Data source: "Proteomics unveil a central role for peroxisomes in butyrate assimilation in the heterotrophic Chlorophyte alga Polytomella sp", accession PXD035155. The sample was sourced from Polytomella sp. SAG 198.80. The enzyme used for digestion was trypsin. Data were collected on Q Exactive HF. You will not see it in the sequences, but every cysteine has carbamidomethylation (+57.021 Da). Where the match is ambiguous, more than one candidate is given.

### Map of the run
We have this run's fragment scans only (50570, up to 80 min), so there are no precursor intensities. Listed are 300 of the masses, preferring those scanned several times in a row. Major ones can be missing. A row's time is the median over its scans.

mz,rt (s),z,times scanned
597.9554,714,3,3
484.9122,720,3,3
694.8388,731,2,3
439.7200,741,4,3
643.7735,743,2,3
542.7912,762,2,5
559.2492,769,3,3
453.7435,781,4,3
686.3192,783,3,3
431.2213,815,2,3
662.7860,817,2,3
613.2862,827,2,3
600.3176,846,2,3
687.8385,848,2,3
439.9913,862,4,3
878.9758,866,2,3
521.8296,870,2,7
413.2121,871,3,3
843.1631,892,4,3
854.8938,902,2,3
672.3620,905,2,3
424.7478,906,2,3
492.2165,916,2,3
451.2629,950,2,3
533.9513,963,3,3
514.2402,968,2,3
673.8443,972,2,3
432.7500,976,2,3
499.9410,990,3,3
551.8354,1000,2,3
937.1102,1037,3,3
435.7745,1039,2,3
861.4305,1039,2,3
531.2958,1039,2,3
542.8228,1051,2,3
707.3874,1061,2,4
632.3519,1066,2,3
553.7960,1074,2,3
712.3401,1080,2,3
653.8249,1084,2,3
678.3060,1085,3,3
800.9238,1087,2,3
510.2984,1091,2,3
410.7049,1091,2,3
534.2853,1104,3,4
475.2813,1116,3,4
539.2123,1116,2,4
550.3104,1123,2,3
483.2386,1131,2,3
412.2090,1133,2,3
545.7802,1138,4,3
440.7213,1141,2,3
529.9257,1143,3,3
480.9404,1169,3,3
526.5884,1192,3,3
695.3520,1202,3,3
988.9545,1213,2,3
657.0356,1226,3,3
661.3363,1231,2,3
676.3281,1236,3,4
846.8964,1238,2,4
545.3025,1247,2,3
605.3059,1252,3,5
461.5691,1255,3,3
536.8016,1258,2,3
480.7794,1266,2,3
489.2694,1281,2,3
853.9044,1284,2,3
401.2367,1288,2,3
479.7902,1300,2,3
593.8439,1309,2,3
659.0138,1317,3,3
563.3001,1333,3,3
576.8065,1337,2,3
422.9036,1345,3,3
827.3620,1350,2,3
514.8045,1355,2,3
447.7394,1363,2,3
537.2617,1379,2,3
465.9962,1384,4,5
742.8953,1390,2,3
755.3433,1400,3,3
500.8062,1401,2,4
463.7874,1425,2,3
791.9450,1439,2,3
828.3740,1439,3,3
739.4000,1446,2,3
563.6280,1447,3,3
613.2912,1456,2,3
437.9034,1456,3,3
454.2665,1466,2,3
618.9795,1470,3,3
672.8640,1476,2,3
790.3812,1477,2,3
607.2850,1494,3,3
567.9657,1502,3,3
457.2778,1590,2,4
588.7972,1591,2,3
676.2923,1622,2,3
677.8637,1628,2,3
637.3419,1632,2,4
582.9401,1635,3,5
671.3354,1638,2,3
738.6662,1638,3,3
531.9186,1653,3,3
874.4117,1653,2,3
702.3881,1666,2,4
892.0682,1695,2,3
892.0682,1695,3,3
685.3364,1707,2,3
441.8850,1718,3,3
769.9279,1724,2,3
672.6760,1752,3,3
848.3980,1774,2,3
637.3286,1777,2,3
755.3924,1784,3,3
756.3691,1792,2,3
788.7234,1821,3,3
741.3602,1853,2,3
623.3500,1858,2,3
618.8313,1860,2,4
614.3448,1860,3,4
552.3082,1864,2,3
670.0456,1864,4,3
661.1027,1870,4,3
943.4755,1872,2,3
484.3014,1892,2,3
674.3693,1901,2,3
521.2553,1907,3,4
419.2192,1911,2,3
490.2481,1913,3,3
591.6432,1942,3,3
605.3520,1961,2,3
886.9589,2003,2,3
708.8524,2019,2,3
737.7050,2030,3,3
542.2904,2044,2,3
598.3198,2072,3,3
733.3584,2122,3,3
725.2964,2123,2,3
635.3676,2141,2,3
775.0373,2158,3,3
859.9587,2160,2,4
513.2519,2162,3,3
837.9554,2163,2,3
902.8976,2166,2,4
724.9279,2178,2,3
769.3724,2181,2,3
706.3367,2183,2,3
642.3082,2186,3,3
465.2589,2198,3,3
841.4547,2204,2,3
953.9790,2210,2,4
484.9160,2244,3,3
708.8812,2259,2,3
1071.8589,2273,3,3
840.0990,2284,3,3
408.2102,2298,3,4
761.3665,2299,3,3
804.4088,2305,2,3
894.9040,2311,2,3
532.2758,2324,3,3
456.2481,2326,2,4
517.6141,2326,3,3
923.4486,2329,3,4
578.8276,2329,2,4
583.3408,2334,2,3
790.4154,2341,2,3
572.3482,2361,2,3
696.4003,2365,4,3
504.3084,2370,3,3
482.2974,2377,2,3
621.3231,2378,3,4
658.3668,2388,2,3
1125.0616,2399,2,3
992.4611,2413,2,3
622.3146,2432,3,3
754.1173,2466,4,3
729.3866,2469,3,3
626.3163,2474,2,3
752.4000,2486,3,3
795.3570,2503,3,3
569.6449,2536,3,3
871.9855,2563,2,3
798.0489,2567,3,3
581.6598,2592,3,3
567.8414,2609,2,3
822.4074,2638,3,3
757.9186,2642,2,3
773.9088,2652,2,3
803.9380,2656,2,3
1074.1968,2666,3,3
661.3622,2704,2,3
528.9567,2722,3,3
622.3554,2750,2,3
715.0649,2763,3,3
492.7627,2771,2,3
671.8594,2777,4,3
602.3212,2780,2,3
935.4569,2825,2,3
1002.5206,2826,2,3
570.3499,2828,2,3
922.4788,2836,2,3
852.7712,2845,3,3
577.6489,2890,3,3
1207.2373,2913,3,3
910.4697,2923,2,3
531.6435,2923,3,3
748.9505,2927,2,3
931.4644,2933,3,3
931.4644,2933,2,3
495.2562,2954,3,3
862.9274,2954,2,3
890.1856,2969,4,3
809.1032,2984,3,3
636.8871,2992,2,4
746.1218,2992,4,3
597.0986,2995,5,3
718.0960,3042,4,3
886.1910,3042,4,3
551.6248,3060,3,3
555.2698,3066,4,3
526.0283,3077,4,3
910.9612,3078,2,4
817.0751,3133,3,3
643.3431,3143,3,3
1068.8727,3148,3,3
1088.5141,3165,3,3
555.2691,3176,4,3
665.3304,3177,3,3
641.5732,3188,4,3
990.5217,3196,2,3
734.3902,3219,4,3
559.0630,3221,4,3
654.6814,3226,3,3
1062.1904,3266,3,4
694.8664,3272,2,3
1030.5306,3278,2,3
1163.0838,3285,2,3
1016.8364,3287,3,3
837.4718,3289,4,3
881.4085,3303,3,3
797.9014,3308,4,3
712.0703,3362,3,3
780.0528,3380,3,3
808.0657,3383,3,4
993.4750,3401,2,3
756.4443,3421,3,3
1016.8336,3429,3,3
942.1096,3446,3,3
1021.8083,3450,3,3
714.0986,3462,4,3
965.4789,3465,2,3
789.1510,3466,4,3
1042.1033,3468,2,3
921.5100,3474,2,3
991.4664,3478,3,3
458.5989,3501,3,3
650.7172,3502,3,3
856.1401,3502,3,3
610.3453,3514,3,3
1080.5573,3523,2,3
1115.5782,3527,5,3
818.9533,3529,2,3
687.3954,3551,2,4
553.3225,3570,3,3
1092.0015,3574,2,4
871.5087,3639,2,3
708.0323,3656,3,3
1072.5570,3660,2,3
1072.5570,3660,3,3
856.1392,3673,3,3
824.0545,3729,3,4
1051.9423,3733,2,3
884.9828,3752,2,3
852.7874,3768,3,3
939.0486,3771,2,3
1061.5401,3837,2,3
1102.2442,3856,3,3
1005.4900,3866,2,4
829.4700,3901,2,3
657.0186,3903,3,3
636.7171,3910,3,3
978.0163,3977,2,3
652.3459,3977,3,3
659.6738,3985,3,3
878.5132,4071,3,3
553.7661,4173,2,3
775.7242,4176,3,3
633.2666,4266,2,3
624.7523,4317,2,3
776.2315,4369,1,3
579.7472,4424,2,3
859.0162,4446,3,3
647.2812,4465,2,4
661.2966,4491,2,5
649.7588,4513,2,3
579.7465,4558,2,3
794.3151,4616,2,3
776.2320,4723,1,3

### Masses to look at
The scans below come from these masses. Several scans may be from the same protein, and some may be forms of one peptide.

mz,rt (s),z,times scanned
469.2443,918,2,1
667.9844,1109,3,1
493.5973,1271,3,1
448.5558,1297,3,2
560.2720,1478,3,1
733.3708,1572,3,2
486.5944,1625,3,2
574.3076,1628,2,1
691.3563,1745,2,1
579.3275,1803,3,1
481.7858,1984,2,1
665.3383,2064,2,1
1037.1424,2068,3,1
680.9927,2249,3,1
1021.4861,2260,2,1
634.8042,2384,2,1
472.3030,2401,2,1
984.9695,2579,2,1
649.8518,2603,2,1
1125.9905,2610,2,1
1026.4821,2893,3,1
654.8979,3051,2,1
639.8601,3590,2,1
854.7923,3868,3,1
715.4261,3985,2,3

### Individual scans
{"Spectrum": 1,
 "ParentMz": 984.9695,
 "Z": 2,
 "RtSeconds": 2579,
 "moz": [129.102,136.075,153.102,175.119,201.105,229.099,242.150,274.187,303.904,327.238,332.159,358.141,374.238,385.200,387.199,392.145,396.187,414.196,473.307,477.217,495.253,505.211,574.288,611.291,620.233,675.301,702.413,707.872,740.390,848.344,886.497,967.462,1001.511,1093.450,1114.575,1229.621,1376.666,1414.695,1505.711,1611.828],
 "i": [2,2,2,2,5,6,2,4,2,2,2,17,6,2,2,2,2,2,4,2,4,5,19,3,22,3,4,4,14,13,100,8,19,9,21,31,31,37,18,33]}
Matched peaks: [(129.102, "y1-H2O"), (136.075, "Imm-Y"), (332.159, "b3"), (358.141, "internal-PME"), (374.238, "y3"), (392.145, "internal-EFD"), (414.196, "internal-PSQT"), (473.307, "y4"), (505.211, "internal-PMEF"), (620.233, "internal-PMEFD"), (702.413, "y6"), (886.497, "y8"), (1229.621, "y11")]
Best candidate: YAPMEFDIDPSQTVNIK as its M+1 isotope
Confidence: strong, 90%
Protein: Galactokinase (PPAR00522_LOCUS5636, A0A7S0UU43, Polytomella parva)

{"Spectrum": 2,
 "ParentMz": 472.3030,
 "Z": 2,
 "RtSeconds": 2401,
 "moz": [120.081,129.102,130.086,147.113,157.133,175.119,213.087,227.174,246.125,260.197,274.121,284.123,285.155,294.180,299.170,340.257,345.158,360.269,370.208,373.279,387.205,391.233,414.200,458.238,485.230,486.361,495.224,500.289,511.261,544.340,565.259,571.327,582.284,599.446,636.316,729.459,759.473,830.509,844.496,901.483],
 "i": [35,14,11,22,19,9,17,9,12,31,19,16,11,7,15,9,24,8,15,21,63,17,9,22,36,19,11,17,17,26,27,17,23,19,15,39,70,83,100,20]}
Matched peaks: [(129.102, "y1-H2O"), (130.086, "y1-NH3"), (147.113, "y1"), (157.133, "a2"), (260.197, "y2"), (340.257, "internal-LLL"), (345.158, "b3"), (373.279, "y3"), (387.205, "internal-CLL"), (458.238, "b4"), (486.361, "y4"), (500.289, "internal-CLLL"), (571.327, "b5"), (599.446, "y5"), (759.473, "y6"), (830.509, "y7")]
Best candidate: LACLLLLK
Confidence: very strong, 99%
Protein: Galactokinase (PPAR00522_LOCUS5636, A0A7S0UU43, Polytomella parva)

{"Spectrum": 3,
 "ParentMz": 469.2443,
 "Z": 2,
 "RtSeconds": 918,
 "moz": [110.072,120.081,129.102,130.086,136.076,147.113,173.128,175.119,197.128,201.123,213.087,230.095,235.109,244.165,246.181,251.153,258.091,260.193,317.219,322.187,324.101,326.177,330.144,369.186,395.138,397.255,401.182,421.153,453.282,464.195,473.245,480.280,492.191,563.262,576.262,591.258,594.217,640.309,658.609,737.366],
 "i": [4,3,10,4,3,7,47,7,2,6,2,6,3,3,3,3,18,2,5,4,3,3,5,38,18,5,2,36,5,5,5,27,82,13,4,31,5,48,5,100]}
Matched peaks: [(129.102, "y1-H2O"), (130.086, "y1-NH3"), (136.076, "Imm-Y"), (147.113, "y1"), (173.128, "a2"), (201.123, "b2"), (230.095, "internal-PC-CO"), (235.109, "internal-YA"), (246.181, "y2"), (258.091, "internal-PC"), (317.219, "y3"), (324.101, "internal-CY"), (369.186, "y6++"), (395.138, "internal-CYA"), (421.153, "internal-PCY"), (480.280, "y4"), (492.191, "internal-PCYA"), (591.258, "internal-PCYAV"), (640.309, "y5"), (737.366, "y6")]
Best candidate: SLPCYAVK
Confidence: very strong, 99%
Protein: diaminopimelate decarboxylase (PPAR00522_LOCUS563, A0A7S0UMD3, Polytomella parva)

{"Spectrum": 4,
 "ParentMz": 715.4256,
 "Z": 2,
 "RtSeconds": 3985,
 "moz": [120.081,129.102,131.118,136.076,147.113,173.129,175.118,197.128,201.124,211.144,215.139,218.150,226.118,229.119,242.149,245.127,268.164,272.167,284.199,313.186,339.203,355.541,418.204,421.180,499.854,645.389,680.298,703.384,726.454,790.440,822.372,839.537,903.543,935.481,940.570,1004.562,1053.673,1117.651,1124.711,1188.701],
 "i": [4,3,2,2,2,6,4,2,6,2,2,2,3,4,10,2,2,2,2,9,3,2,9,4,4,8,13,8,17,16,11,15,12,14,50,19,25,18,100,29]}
Matched peaks: [(175.118, "y1"), (242.149, "b2"), (313.186, "b3"), (726.454, "y6-CH4SO"), (790.440, "y6"), (839.537, "y7-CH4SO"), (903.543, "y7"), (1004.562, "y8"), (1117.651, "y9"), (1188.701, "y10")]
Best candidate: LQALTLLM[Oxidation]ELLR
Confidence: very strong, 99%
Protein: DNA polymerase phi subunit (PPAR00522_LOCUS9923, A0A7S0UW32, Polytomella parva)

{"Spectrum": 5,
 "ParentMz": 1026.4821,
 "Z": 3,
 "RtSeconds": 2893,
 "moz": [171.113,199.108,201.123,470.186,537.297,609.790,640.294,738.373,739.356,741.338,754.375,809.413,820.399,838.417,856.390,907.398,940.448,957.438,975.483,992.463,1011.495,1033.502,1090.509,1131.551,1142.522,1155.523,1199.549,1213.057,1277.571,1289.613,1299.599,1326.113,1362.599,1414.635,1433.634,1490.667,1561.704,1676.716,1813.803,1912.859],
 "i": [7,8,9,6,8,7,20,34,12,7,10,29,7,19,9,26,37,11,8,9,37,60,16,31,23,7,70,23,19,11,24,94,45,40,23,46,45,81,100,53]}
Matched peaks: [(171.113, "internal-AV"), (199.108, "internal-PT"), (201.123, "a2"), (470.186, "internal-PEAGD"), (537.297, "y4"), (738.373, "y6"), (809.413, "y7"), (907.398, "y17++"), (940.448, "y8"), (1011.495, "y9"), (1142.522, "y10"), (1199.549, "y11"), (1213.057, "y24++"), (1277.571, "y25++"), (1326.113, "y26++"), (1362.599, "y12"), (1433.634, "y13"), (1490.667, "y14"), (1561.704, "y15"), (1676.716, "y16"), (1813.803, "y17"), (1912.859, "y18")]
Best candidate: DLPTPEAGDAVVVHDAGAYGMAMASNYNLK
Confidence: very strong, 98%
Protein: diaminopimelate decarboxylase (PPAR00522_LOCUS563, A0A7S0UMD3, Polytomella parva)

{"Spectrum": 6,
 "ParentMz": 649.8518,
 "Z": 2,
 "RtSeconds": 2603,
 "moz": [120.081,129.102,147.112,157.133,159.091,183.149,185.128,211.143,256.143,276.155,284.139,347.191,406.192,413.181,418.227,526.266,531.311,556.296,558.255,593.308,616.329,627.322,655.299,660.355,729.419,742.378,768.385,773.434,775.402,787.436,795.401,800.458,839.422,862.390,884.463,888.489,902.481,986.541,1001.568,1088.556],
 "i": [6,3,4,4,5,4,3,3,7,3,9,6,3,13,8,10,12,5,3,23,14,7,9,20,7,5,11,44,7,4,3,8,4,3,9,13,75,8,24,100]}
Matched peaks: [(129.102, "y1-H2O"), (147.112, "y1"), (157.133, "internal-LA-CO"), (159.091, "Imm-W"), (183.149, "a2"), (185.128, "internal-LA"), (211.143, "b2"), (256.143, "internal-PW-CO"), (276.155, "y2"), (284.139, "internal-PW"), (347.191, "y3"), (413.181, "internal-PWE"), (418.227, "y4"), (526.266, "b4"), (531.311, "y5"), (558.255, "internal-WELE"), (593.308, "y10++"), (660.355, "y6"), (768.385, "b6"), (773.434, "y7"), (884.463, "y8-H2O"), (902.481, "y8"), (1088.556, "y9")]
Best candidate: LPWELELAAEK
Confidence: very strong, 99%
Protein: diaminopimelate decarboxylase (PPAR00522_LOCUS563, A0A7S0UMD3, Polytomella parva)

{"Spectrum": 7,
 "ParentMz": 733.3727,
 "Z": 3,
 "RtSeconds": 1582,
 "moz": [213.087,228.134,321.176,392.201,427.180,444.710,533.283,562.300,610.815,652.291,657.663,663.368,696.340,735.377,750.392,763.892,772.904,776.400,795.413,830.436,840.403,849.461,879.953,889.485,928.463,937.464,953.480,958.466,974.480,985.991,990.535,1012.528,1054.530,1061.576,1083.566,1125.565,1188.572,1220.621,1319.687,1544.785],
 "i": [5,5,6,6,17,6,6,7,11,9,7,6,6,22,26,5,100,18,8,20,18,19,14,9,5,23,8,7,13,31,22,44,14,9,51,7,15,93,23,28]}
Matched peaks: [(213.087, "internal-PD"), (228.134, "b2"), (321.176, "y3"), (427.180, "internal-PDVD"), (533.283, "y11-H2O++"), (610.815, "y12++"), (652.291, "internal-PDVDPQ"), (657.663, "y19+++"), (663.368, "y7"), (696.340, "internal-PQVHAY"), (750.392, "y8"), (763.892, "y15-H2O++"), (772.904, "y15++"), (849.461, "y9"), (879.953, "y17++"), (928.463, "y18-H2O++"), (937.464, "y18++"), (974.480, "b19-NH3++"), (985.991, "y19++"), (1012.528, "y10"), (1083.566, "y11"), (1220.621, "y12"), (1319.687, "y13")]
Best candidate: INPDVDPQVHAYVSTGLASSK
Confidence: very strong, 99%
Protein: diaminopimelate decarboxylase (PPAR00522_LOCUS563, A0A7S0UMD3, Polytomella parva)

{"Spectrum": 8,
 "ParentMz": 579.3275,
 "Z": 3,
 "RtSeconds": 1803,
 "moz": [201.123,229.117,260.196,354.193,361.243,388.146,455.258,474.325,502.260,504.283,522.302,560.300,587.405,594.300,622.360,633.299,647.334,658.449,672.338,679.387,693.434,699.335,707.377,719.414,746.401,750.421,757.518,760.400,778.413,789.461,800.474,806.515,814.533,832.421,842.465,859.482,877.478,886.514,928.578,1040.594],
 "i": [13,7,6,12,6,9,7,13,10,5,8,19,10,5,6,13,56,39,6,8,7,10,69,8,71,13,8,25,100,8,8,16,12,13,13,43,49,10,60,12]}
Matched peaks: [(201.123, "internal-SL"), (260.196, "y2"), (354.193, "b8++"), (388.146, "internal-SGNE"), (504.283, "b5-H2O"), (522.302, "b5"), (560.300, "y5"), (647.334, "y6"), (679.387, "a8"), (707.377, "b8"), (746.401, "y7"), (750.421, "a9"), (760.400, "b9-H2O"), (778.413, "b9"), (842.465, "y8-NH3"), (859.482, "y8"), (877.478, "b10")]
Best candidate: HLASLGAGAVLVSGNELK
Confidence: strong, 90%
Protein: diaminopimelate decarboxylase (PPAR00522_LOCUS563, A0A7S0UMD3, Polytomella parva)
Likely interfering peptide: VENGVAIITLK, 2+, precursor 578.85. Ions: b2 229.117, y3 361.243, y4 474.325, y5 587.405, y6 658.449, y7 757.518, y8 814.533, y9 928.578

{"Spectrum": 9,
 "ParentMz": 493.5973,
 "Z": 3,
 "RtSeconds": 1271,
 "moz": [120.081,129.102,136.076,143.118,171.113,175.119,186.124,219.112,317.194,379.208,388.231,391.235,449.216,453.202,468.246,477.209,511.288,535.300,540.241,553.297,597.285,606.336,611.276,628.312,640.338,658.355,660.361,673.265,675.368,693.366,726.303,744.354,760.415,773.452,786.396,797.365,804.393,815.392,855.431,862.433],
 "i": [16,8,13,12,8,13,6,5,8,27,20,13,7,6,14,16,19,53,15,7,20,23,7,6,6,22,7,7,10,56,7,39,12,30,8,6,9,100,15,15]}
Matched peaks: [(120.081, "Imm-F"), (175.119, "y1"), (317.194, "y3"), (388.231, "y4"), (511.288, "b5"), (535.300, "y5"), (606.336, "y6"), (658.355, "b6"), (693.366, "y7"), (804.393, "y8-NH3"), (855.431, "b8-H2O")]
Best candidate: KPTPSFQSAFAAAR
Confidence: very strong, 99%
Protein: Peptidase S26 domain-containing protein (PPAR00522_LOCUS9435, A0A7S0UZE0, Polytomella parva)

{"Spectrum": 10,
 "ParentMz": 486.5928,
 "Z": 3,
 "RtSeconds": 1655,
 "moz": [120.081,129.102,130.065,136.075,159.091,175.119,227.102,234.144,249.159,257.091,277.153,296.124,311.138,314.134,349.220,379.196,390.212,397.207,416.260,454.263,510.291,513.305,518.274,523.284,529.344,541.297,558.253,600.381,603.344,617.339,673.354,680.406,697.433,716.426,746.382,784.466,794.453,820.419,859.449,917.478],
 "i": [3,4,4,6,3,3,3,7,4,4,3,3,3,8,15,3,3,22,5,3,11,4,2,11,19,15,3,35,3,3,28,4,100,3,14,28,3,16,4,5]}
Matched peaks: [(120.081, "Imm-F"), (129.102, "y1-H2O"), (136.075, "Imm-Y"), (234.144, "y2"), (296.124, "internal-PES-H2O"), (314.134, "internal-PES"), (379.196, "y3-H2O"), (397.207, "y3"), (454.263, "b4"), (510.291, "y4"), (513.305, "a5"), (523.284, "b5-H2O"), (541.297, "b5"), (558.253, "internal-PESPF"), (673.354, "y5"), (820.419, "y6"), (917.478, "y7")]
Best candidate: KVPESPFYLYSK
Confidence: very strong, 99%
Protein: diaminopimelate decarboxylase (PPAR00522_LOCUS563, A0A7S0UMD3, Polytomella parva)

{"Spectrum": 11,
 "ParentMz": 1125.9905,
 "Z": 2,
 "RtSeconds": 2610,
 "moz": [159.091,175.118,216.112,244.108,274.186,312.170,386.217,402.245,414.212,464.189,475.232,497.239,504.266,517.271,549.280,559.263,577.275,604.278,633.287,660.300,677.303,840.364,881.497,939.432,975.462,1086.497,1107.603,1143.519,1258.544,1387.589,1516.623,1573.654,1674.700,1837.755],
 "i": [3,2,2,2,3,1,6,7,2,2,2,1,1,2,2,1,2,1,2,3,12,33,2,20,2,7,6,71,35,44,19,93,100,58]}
Matched peaks: [(159.091, "Imm-W"), (175.118, "y1"), (216.112, "internal-GW-CO"), (244.108, "internal-GW"), (274.186, "y2"), (386.217, "a4"), (402.245, "y3"), (414.212, "b4"), (517.271, "y4"), (549.280, "a5"), (559.263, "b5-H2O"), (577.275, "b5"), (677.303, "y5"), (840.364, "y6"), (939.432, "y7"), (1086.497, "y8"), (1143.519, "y9"), (1258.544, "y10"), (1387.589, "y11"), (1516.623, "y12"), (1573.654, "y13"), (1674.700, "y14"), (1837.755, "y15")]
Best candidate: GLGWYTGEEDGFVYCDQVR
Confidence: very strong, 99%
Protein: diaminopimelate decarboxylase (PPAR00522_LOCUS563, A0A7S0UMD3, Polytomella parva)

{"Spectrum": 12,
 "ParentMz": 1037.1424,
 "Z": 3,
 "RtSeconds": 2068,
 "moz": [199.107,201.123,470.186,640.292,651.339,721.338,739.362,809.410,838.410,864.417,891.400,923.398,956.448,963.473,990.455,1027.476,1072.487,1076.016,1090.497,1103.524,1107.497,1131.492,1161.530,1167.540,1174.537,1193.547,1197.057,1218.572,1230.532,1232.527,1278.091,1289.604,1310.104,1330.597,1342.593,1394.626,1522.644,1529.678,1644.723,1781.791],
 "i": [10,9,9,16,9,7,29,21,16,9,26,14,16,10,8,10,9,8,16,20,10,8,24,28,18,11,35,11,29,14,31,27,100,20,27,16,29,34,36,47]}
Against scan 5, the neutral mass is about 31.98 Da heavier. The peaks in common include that scan's y7. Shifted by that mass, divided by the ion's charge: that scan's y14 to 1522.644, y17++ to 923.398.
Matched peaks: [(201.123, "a2"), (651.339, "y5"), (721.338, "y6-NH3"), (809.410, "y7"), (891.400, "y17-CH4SO++"), (923.398, "y17++"), (956.448, "y8"), (1027.476, "y9"), (1167.540, "y11-CH4SO"), (1174.537, "y10"), (1193.547, "y23++"), (1394.626, "y12"), (1522.644, "y14"), (1644.723, "y16-CH4SO"), (1781.791, "y17-CH4SO")]
Best candidate: DLPTPEAGDAVVVHDAGAYGM[Oxidation]AM[Oxidation]ASNYNLK
Confidence: strong, 90%
Protein: diaminopimelate decarboxylase (PPAR00522_LOCUS563, A0A7S0UMD3, Polytomella parva)

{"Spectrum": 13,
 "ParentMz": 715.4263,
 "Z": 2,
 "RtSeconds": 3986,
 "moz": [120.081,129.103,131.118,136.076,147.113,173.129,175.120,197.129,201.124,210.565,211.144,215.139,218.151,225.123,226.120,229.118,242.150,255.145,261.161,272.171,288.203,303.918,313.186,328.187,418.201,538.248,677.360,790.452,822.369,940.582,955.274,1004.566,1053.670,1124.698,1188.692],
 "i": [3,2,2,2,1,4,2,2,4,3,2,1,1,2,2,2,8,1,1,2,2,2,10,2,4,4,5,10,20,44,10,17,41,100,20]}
Same precursor as scan 4 and at about the same time. The peaks in common include that scan's b2, b3, y1, y6, y8 and y10.
Matched peaks: [(175.120, "y1"), (225.123, "b2-NH3"), (242.150, "b2"), (288.203, "y2"), (313.186, "b3"), (677.360, "y5"), (790.452, "y6"), (940.582, "y8-CH4SO"), (1004.566, "y8"), (1053.670, "y9-CH4SO"), (1124.698, "y10-CH4SO"), (1188.692, "y10")]
Best candidate: LQALTLLM[Oxidation]ELLR
Confidence: very strong, 99%
Protein: DNA polymerase phi subunit (PPAR00522_LOCUS9923, A0A7S0UW32, Polytomella parva)

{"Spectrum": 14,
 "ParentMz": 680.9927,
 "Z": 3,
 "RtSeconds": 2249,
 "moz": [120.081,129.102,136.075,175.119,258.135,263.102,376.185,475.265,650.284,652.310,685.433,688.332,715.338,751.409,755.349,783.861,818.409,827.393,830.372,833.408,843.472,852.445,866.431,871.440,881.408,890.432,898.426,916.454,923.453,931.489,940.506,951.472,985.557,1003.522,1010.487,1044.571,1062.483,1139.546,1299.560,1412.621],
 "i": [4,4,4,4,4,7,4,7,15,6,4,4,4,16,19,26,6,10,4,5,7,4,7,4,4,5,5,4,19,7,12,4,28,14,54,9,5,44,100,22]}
Matched peaks: [(120.081, "Imm-F"), (136.075, "Imm-Y"), (175.119, "y1"), (263.102, "b2"), (376.185, "b3"), (475.265, "y4"), (650.284, "y11++"), (751.409, "y6"), (755.349, "y13++"), (783.861, "y14++"), (833.408, "y15++"), (866.431, "y7"), (923.453, "y8"), (1010.487, "y9"), (1139.546, "y10"), (1299.560, "y11")]
Best candidate: FDIVGPICESGDYLGKDR
Confidence: very strong, 99%
Protein: diaminopimelate decarboxylase (PPAR00522_LOCUS563, A0A7S0UMD3, Polytomella parva)

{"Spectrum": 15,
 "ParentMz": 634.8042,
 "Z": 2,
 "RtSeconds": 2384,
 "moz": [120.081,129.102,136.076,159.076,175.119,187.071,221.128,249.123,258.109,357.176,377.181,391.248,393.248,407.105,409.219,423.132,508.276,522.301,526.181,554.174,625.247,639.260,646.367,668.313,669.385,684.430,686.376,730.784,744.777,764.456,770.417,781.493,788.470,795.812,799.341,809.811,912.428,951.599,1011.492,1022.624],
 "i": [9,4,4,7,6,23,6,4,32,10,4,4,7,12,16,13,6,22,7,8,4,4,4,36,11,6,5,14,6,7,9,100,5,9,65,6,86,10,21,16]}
Matched peaks: [(120.081, "Imm-F"), (129.102, "y1-H2O"), (159.076, "a2"), (187.071, "b2"), (258.109, "b3"), (357.176, "b4"), (393.248, "y3"), (407.105, "internal-MCD"), (423.132, "internal-CDF"), (508.276, "y4"), (554.174, "internal-MCDF"), (668.313, "y5"), (799.341, "y6"), (912.428, "y7"), (1011.492, "y8")]
Best candidate: DAAVIMCDFVK
Confidence: very strong, 99%
Protein: diaminopimelate decarboxylase (PPAR00522_LOCUS563, A0A7S0UMD3, Polytomella parva)

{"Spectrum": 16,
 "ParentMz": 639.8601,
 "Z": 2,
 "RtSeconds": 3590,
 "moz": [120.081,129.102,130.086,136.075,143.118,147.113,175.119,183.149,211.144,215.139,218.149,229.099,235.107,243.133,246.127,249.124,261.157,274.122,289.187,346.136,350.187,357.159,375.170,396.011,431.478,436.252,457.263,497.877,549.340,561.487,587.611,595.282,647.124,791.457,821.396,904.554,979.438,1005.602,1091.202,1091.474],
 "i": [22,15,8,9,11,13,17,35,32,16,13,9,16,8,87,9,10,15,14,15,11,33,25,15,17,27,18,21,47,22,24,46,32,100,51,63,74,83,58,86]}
Matched peaks: [(120.081, "Imm-F"), (129.102, "y1-H2O"), (130.086, "y1-NH3"), (147.113, "y1"), (215.139, "internal-LT"), (218.149, "y2"), (243.133, "internal-LE"), (246.127, "a2"), (261.157, "internal-IF"), (274.122, "b2"), (289.187, "y3"), (357.159, "b3-H2O"), (375.170, "b3"), (436.252, "y4"), (457.263, "internal-TLLE"), (549.340, "y5"), (791.457, "y7"), (904.554, "y8"), (1005.602, "y9")]
Best candidate: CLTLLEIFAAK
Confidence: very strong, 99%
Protein: DNA polymerase phi subunit (PPAR00522_LOCUS9923, A0A7S0UW32, Polytomella parva)

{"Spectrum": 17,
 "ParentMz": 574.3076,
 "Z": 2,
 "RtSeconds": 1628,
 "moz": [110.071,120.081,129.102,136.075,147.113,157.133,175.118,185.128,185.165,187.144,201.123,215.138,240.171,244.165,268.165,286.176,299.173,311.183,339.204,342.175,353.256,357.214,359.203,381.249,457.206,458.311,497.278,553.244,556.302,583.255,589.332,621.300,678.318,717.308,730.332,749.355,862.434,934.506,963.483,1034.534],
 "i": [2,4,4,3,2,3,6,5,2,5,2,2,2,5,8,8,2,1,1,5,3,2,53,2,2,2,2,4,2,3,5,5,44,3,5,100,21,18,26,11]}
Matched peaks: [(120.081, "Imm-F"), (157.133, "a2"), (175.118, "y1"), (185.128, "b2"), (187.144, "internal-TI-CO"), (215.138, "internal-TI"), (268.165, "b3-H2O"), (286.176, "b3"), (342.175, "y3-NH3"), (357.214, "internal-ATIA"), (359.203, "y3"), (381.249, "b4-H2O"), (457.206, "y4-NH3"), (621.300, "y5"), (678.318, "y6"), (749.355, "y7"), (862.434, "y8"), (963.483, "y9")]
Best candidate: LATIAGFDPSR
Confidence: very strong, 99%
Protein: diaminopimelate decarboxylase (PPAR00522_LOCUS563, A0A7S0UMD3, Polytomella parva)

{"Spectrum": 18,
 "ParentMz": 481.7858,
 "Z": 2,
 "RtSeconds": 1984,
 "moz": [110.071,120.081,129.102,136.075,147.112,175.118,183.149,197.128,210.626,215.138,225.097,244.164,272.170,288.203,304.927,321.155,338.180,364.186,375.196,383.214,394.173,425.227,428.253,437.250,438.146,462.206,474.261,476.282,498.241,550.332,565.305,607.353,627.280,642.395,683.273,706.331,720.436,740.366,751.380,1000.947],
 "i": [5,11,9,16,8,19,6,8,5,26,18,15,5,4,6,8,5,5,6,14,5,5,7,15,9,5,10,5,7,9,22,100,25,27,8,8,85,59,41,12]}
Matched peaks: [(136.075, "Imm-Y"), (175.118, "y1"), (215.138, "a2"), (321.155, "y2-NH3"), (338.180, "y2"), (437.250, "y3"), (550.332, "y4"), (607.353, "y5"), (720.436, "y6")]
Best candidate: ELLGIVYR
Confidence: very strong, 99%
Protein: Uncharacterized protein (PPAR00522_LOCUS17296, A0A7S0YN44, Polytomella parva)

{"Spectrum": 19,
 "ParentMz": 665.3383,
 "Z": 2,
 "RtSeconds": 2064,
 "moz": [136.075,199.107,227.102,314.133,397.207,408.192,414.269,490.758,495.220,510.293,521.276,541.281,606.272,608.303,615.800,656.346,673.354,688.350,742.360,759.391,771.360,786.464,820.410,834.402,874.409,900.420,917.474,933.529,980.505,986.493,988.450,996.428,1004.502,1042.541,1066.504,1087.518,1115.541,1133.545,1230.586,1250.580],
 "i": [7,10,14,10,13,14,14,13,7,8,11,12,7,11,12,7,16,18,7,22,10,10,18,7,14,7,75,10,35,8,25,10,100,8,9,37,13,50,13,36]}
Relative to scan 10, the neutral mass is about 128.09 Da lighter. The peaks in common include that scan's y3, y4, y5, y6 and y7.
Matched peaks: [(136.075, "Imm-Y"), (199.107, "internal-PE-CO"), (227.102, "internal-PE"), (314.133, "internal-PES"), (397.207, "y3"), (408.192, "internal-PFY"), (495.220, "internal-SPFY"), (510.293, "y4"), (521.276, "internal-PFYL"), (615.800, "y10++"), (673.354, "y5"), (820.410, "y6"), (917.474, "y7"), (986.493, "y8-H2O"), (1004.502, "y8"), (1115.541, "y9-H2O"), (1133.545, "y9"), (1230.586, "y10")]
Best candidate: VPESPFYLYSK
Confidence: very strong, 99%
Protein: diaminopimelate decarboxylase (PPAR00522_LOCUS563, A0A7S0UMD3, Polytomella parva)

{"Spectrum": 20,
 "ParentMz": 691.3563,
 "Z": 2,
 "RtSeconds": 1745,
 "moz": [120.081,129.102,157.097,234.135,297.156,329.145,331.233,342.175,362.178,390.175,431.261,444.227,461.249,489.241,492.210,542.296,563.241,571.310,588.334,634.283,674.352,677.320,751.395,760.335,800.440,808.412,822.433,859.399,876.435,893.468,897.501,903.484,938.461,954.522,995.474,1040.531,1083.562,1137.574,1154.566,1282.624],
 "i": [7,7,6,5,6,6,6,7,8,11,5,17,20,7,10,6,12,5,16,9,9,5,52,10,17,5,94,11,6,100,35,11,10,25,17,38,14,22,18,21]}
Matched peaks: [(120.081, "Imm-F"), (129.102, "a2"), (157.097, "b2"), (329.145, "internal-QEA"), (331.233, "y3"), (342.175, "b4"), (390.175, "internal-GANF"), (461.249, "a5"), (489.241, "b5"), (492.210, "internal-AYQE"), (571.310, "y5-NH3"), (588.334, "y5"), (751.395, "y6"), (822.433, "y7"), (876.435, "y8-NH3"), (893.468, "y8"), (1040.531, "y9"), (1154.566, "y10"), (1282.624, "y12")]
Best candidate: VGANFAAYQEALK
Confidence: very strong, 99%
Protein: diaminopimelate decarboxylase (PPAR00522_LOCUS563, A0A7S0UMD3, Polytomella parva)

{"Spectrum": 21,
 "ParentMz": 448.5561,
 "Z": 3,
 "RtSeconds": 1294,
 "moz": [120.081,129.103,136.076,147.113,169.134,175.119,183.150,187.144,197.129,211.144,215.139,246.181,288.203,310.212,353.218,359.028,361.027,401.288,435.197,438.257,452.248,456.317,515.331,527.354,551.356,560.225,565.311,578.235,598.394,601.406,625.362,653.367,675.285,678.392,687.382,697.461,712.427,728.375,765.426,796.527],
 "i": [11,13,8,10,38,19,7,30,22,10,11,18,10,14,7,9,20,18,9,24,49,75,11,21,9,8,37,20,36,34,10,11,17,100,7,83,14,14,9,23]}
Matched peaks: [(120.081, "Imm-F"), (175.119, "y1"), (560.225, "y4-H2O"), (578.235, "y4"), (675.285, "y5")]
Best candidate: GLHLFTPENCR
Confidence: strong, 90%
Protein: Galactokinase (PPAR00522_LOCUS5636, A0A7S0UU43, Polytomella parva)

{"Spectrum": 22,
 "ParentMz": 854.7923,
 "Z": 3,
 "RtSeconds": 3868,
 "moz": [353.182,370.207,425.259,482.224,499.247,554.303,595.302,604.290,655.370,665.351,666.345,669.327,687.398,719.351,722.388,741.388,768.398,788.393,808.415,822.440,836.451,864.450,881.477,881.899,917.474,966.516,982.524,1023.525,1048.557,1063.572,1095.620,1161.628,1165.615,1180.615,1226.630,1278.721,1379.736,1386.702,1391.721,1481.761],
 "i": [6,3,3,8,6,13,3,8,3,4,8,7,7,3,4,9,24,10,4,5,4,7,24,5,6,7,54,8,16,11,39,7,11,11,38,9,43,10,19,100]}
Matched peaks: [(353.182, "b3-NH3"), (370.207, "b3"), (425.259, "y3"), (482.224, "b4-NH3"), (499.247, "b4"), (554.303, "y4"), (595.302, "b5-NH3"), (665.351, "b6-H2O"), (666.345, "b6-NH3"), (669.327, "y5"), (722.388, "b7-H2O"), (741.388, "y13++"), (768.398, "y6"), (836.451, "b8-NH3"), (864.450, "y7-NH3"), (881.477, "y7"), (982.524, "y8"), (1063.572, "b10-H2O"), (1095.620, "y9"), (1481.761, "y13")]
Best candidate: QIQELAGILDPSAMLTLVDEHIR
Confidence: strong, 90%
Protein: Galactokinase (PPAR00522_LOCUS5636, A0A7S0UU43, Polytomella parva)

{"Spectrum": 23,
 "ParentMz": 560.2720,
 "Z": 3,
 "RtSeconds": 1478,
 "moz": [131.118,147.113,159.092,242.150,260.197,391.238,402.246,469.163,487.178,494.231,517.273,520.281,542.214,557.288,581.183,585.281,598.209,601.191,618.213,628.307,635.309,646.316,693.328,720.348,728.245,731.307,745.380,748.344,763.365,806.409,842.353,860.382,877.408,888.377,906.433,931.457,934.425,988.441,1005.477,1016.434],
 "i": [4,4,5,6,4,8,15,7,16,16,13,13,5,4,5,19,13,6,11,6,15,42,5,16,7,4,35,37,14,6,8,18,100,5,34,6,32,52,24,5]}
Matched peaks: [(159.092, "Imm-W"), (402.246, "y4"), (517.273, "y5"), (557.288, "a5"), (585.281, "b5"), (628.307, "y6-H2O"), (646.316, "y6"), (720.348, "a6"), (745.380, "y7"), (748.344, "b6"), (906.433, "a7"), (931.457, "y8"), (934.425, "b7")]
Best candidate: MRPAEYWVEDGAVR
Confidence: strong, 90%
Protein: diaminopimelate decarboxylase (PPAR00522_LOCUS563, A0A7S0UMD3, Polytomella parva)

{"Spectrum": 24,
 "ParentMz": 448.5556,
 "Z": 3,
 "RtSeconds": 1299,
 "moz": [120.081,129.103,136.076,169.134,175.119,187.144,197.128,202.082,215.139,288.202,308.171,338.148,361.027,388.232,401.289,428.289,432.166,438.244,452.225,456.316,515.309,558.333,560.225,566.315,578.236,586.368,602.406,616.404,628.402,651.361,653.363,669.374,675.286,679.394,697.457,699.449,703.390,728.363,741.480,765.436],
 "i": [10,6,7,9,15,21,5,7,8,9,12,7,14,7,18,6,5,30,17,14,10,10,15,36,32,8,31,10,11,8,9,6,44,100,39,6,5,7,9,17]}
Same precursor as scan 21 and at about the same time. The peaks in common include that scan's y1, y4 and y5.
Matched peaks: [(120.081, "Imm-F"), (175.119, "y1"), (308.171, "b3"), (338.148, "y5++"), (432.166, "y3-NH3"), (560.225, "y4-H2O"), (578.236, "y4"), (651.361, "b6-H2O"), (669.374, "b6"), (675.286, "y5")]
Best candidate: GLHLFTPENCR
Confidence: strong, 90%
Protein: Galactokinase (PPAR00522_LOCUS5636, A0A7S0UU43, Polytomella parva)

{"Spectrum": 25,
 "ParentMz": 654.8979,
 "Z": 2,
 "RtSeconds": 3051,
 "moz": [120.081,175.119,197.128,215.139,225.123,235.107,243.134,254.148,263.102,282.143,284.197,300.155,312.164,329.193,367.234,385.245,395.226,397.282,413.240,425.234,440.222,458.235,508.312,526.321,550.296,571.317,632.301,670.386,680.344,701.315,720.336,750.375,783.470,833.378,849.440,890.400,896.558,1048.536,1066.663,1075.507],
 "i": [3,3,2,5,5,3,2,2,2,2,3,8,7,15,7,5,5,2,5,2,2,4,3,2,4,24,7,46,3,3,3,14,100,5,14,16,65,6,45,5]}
Matched peaks: [(175.119, "y1"), (215.139, "a2"), (225.123, "b2-H2O"), (243.134, "b2"), (282.143, "b3-H2O"), (284.197, "internal-LGL"), (300.155, "b3"), (312.164, "y3-NH3"), (329.193, "y3"), (385.245, "a4"), (395.226, "b4-H2O"), (397.282, "internal-LGLI"), (413.240, "b4"), (440.222, "y4-H2O"), (458.235, "y4"), (508.312, "b5-H2O"), (526.321, "b5"), (571.317, "y5"), (670.386, "y6"), (783.470, "y7"), (896.558, "y8"), (1066.663, "y10")]
Best candidate: ELGLILVIEPGR
Confidence: very strong, 99%
Protein: diaminopimelate decarboxylase (PPAR00522_LOCUS563, A0A7S0UMD3, Polytomella parva)
Likely interfering peptide: DFAQVAEFLDR, 2+, precursor 655.82. Ions: b2 263.102, y4 550.296, b6 632.301, y6 750.375, y7 849.440, y9 1048.536

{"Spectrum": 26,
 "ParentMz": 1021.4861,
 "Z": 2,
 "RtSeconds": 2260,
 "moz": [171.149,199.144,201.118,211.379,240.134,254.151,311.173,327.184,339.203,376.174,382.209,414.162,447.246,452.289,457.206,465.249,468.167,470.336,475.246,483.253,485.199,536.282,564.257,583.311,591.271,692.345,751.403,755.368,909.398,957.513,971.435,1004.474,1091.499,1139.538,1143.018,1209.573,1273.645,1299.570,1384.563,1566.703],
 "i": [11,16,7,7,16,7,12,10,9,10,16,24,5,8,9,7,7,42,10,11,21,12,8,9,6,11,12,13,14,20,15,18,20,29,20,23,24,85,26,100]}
Matched peaks: [(254.151, "internal-VGP"), (751.403, "y6"), (755.368, "y13++"), (1139.538, "y10"), (1299.570, "y11"), (1566.703, "b14")]
Best candidate: FDIVGPICESGDYLGKDR as its M+1 isotope
Confidence: weak, 60%
Protein: diaminopimelate decarboxylase (PPAR00522_LOCUS563, A0A7S0UMD3, Polytomella parva), if the peptide is right

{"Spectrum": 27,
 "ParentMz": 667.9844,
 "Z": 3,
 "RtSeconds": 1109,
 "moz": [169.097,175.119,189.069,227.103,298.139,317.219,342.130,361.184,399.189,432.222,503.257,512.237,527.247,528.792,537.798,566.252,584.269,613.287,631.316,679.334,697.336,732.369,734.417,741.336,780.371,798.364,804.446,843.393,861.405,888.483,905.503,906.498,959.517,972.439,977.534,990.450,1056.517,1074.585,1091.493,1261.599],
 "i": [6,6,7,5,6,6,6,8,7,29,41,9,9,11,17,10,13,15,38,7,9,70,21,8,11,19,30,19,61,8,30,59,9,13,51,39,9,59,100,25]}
Matched peaks: [(175.119, "y1"), (227.103, "internal-PE"), (298.139, "internal-PEA"), (342.130, "internal-DPE"), (361.184, "y3"), (399.189, "internal-PEAT"), (432.222, "y4"), (503.257, "y5"), (512.237, "b5"), (527.247, "internal-PEATQ"), (584.269, "internal-PEATQG"), (613.287, "b6"), (631.316, "y6"), (732.369, "y7"), (741.336, "b7"), (798.364, "b8"), (843.393, "y8-H2O"), (861.405, "y8"), (972.439, "y9-H2O"), (990.450, "y9"), (1091.493, "y10"), (1261.599, "y12")]
Best candidate: VDPEATQGITEETQAAADR
Confidence: very strong, 99%
Protein: Uncharacterized protein (PPAR00522_LOCUS21544, A0A7S0YQL0, Polytomella parva)

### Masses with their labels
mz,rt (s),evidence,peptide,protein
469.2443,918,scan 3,SLPCYAVK,diaminopimelate decarboxylase (A0A7S0UMD3)
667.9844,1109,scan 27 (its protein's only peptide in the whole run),VDPEATQGITEETQAAADR,Uncharacterized protein (A0A7S0YQL0) (rests on one peptide)
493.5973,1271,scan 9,KPTPSFQSAFAAAR,Peptidase S26 domain-containing protein (A0A7S0UZE0)
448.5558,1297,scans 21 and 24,GLHLFTPENCR,Galactokinase (A0A7S0UU43)
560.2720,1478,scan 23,MRPAEYWVEDGAVR,diaminopimelate decarboxylase (A0A7S0UMD3)
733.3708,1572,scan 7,INPDVDPQVHAYVSTGLASSK,diaminopimelate decarboxylase (A0A7S0UMD3)
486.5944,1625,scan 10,KVPESPFYLYSK,diaminopimelate decarboxylase (A0A7S0UMD3)
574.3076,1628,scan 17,LATIAGFDPSR,diaminopimelate decarboxylase (A0A7S0UMD3)
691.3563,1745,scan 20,VGANFAAYQEALK,diaminopimelate decarboxylase (A0A7S0UMD3)
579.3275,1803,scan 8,HLASLGAGAVLVSGNELK,diaminopimelate decarboxylase (A0A7S0UMD3)
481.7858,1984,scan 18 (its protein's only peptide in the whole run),ELLGIVYR,Uncharacterized protein (A0A7S0YN44) (rests on one peptide)
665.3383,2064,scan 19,VPESPFYLYSK,diaminopimelate decarboxylase (A0A7S0UMD3)
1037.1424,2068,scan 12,DLPTPEAGDAVVVHDAGAYGM[Oxidation]AM[Oxidation]ASNYNLK,diaminopimelate decarboxylase (A0A7S0UMD3)
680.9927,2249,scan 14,FDIVGPICESGDYLGKDR,diaminopimelate decarboxylase (A0A7S0UMD3)
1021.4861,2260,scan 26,FDIVGPICESGDYLGKDR as its M+1 isotope (uncertain),"diaminopimelate decarboxylase (A0A7S0UMD3), if the peptide is right"
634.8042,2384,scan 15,DAAVIMCDFVK,diaminopimelate decarboxylase (A0A7S0UMD3)
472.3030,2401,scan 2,LACLLLLK,Galactokinase (A0A7S0UU43)
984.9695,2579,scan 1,YAPMEFDIDPSQTVNIK as its M+1 isotope,Galactokinase (A0A7S0UU43)
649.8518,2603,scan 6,LPWELELAAEK,diaminopimelate decarboxylase (A0A7S0UMD3)
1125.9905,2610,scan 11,GLGWYTGEEDGFVYCDQVR,diaminopimelate decarboxylase (A0A7S0UMD3)
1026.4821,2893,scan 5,DLPTPEAGDAVVVHDAGAYGMAMASNYNLK,diaminopimelate decarboxylase (A0A7S0UMD3)
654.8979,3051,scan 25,ELGLILVIEPGR,diaminopimelate decarboxylase (A0A7S0UMD3)
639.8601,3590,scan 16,CLTLLEIFAAK,DNA polymerase phi subunit (A0A7S0UW32)
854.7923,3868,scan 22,QIQELAGILDPSAMLTLVDEHIR,Galactokinase (A0A7S0UU43)
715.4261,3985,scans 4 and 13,LQALTLLM[Oxidation]ELLR,DNA polymerase phi subunit (A0A7S0UW32)

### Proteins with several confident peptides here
- Scans 1, 2, 21, 22 and 24: 4 peptides of Galactokinase (PPAR00522_LOCUS5636, A0A7S0UU43, Polytomella parva). These scans cover residues 96-112, 283-301 and 308-330 of its 542 residues.
- Scans 3, 5, 6, 7, 8, 10, 11, 12, 14, 15, 17, 19, 20, 23 and 25: 14 peptides of diaminopimelate decarboxylase (PPAR00522_LOCUS563, A0A7S0UMD3, Polytomella parva). These scans cover residues 50-68, 75-86, 89-101, 105-112, 122-150, 159-169, 201-221, 263-273, 318-329 and 388-449 of its 469 residues. Scan 26 may belong here too.
- Scans 4, 13 and 16: 2 peptides of DNA polymerase phi subunit (PPAR00522_LOCUS9923, A0A7S0UW32, Polytomella parva). These scans cover residues 370-380 and 613-624 of its 910 residues.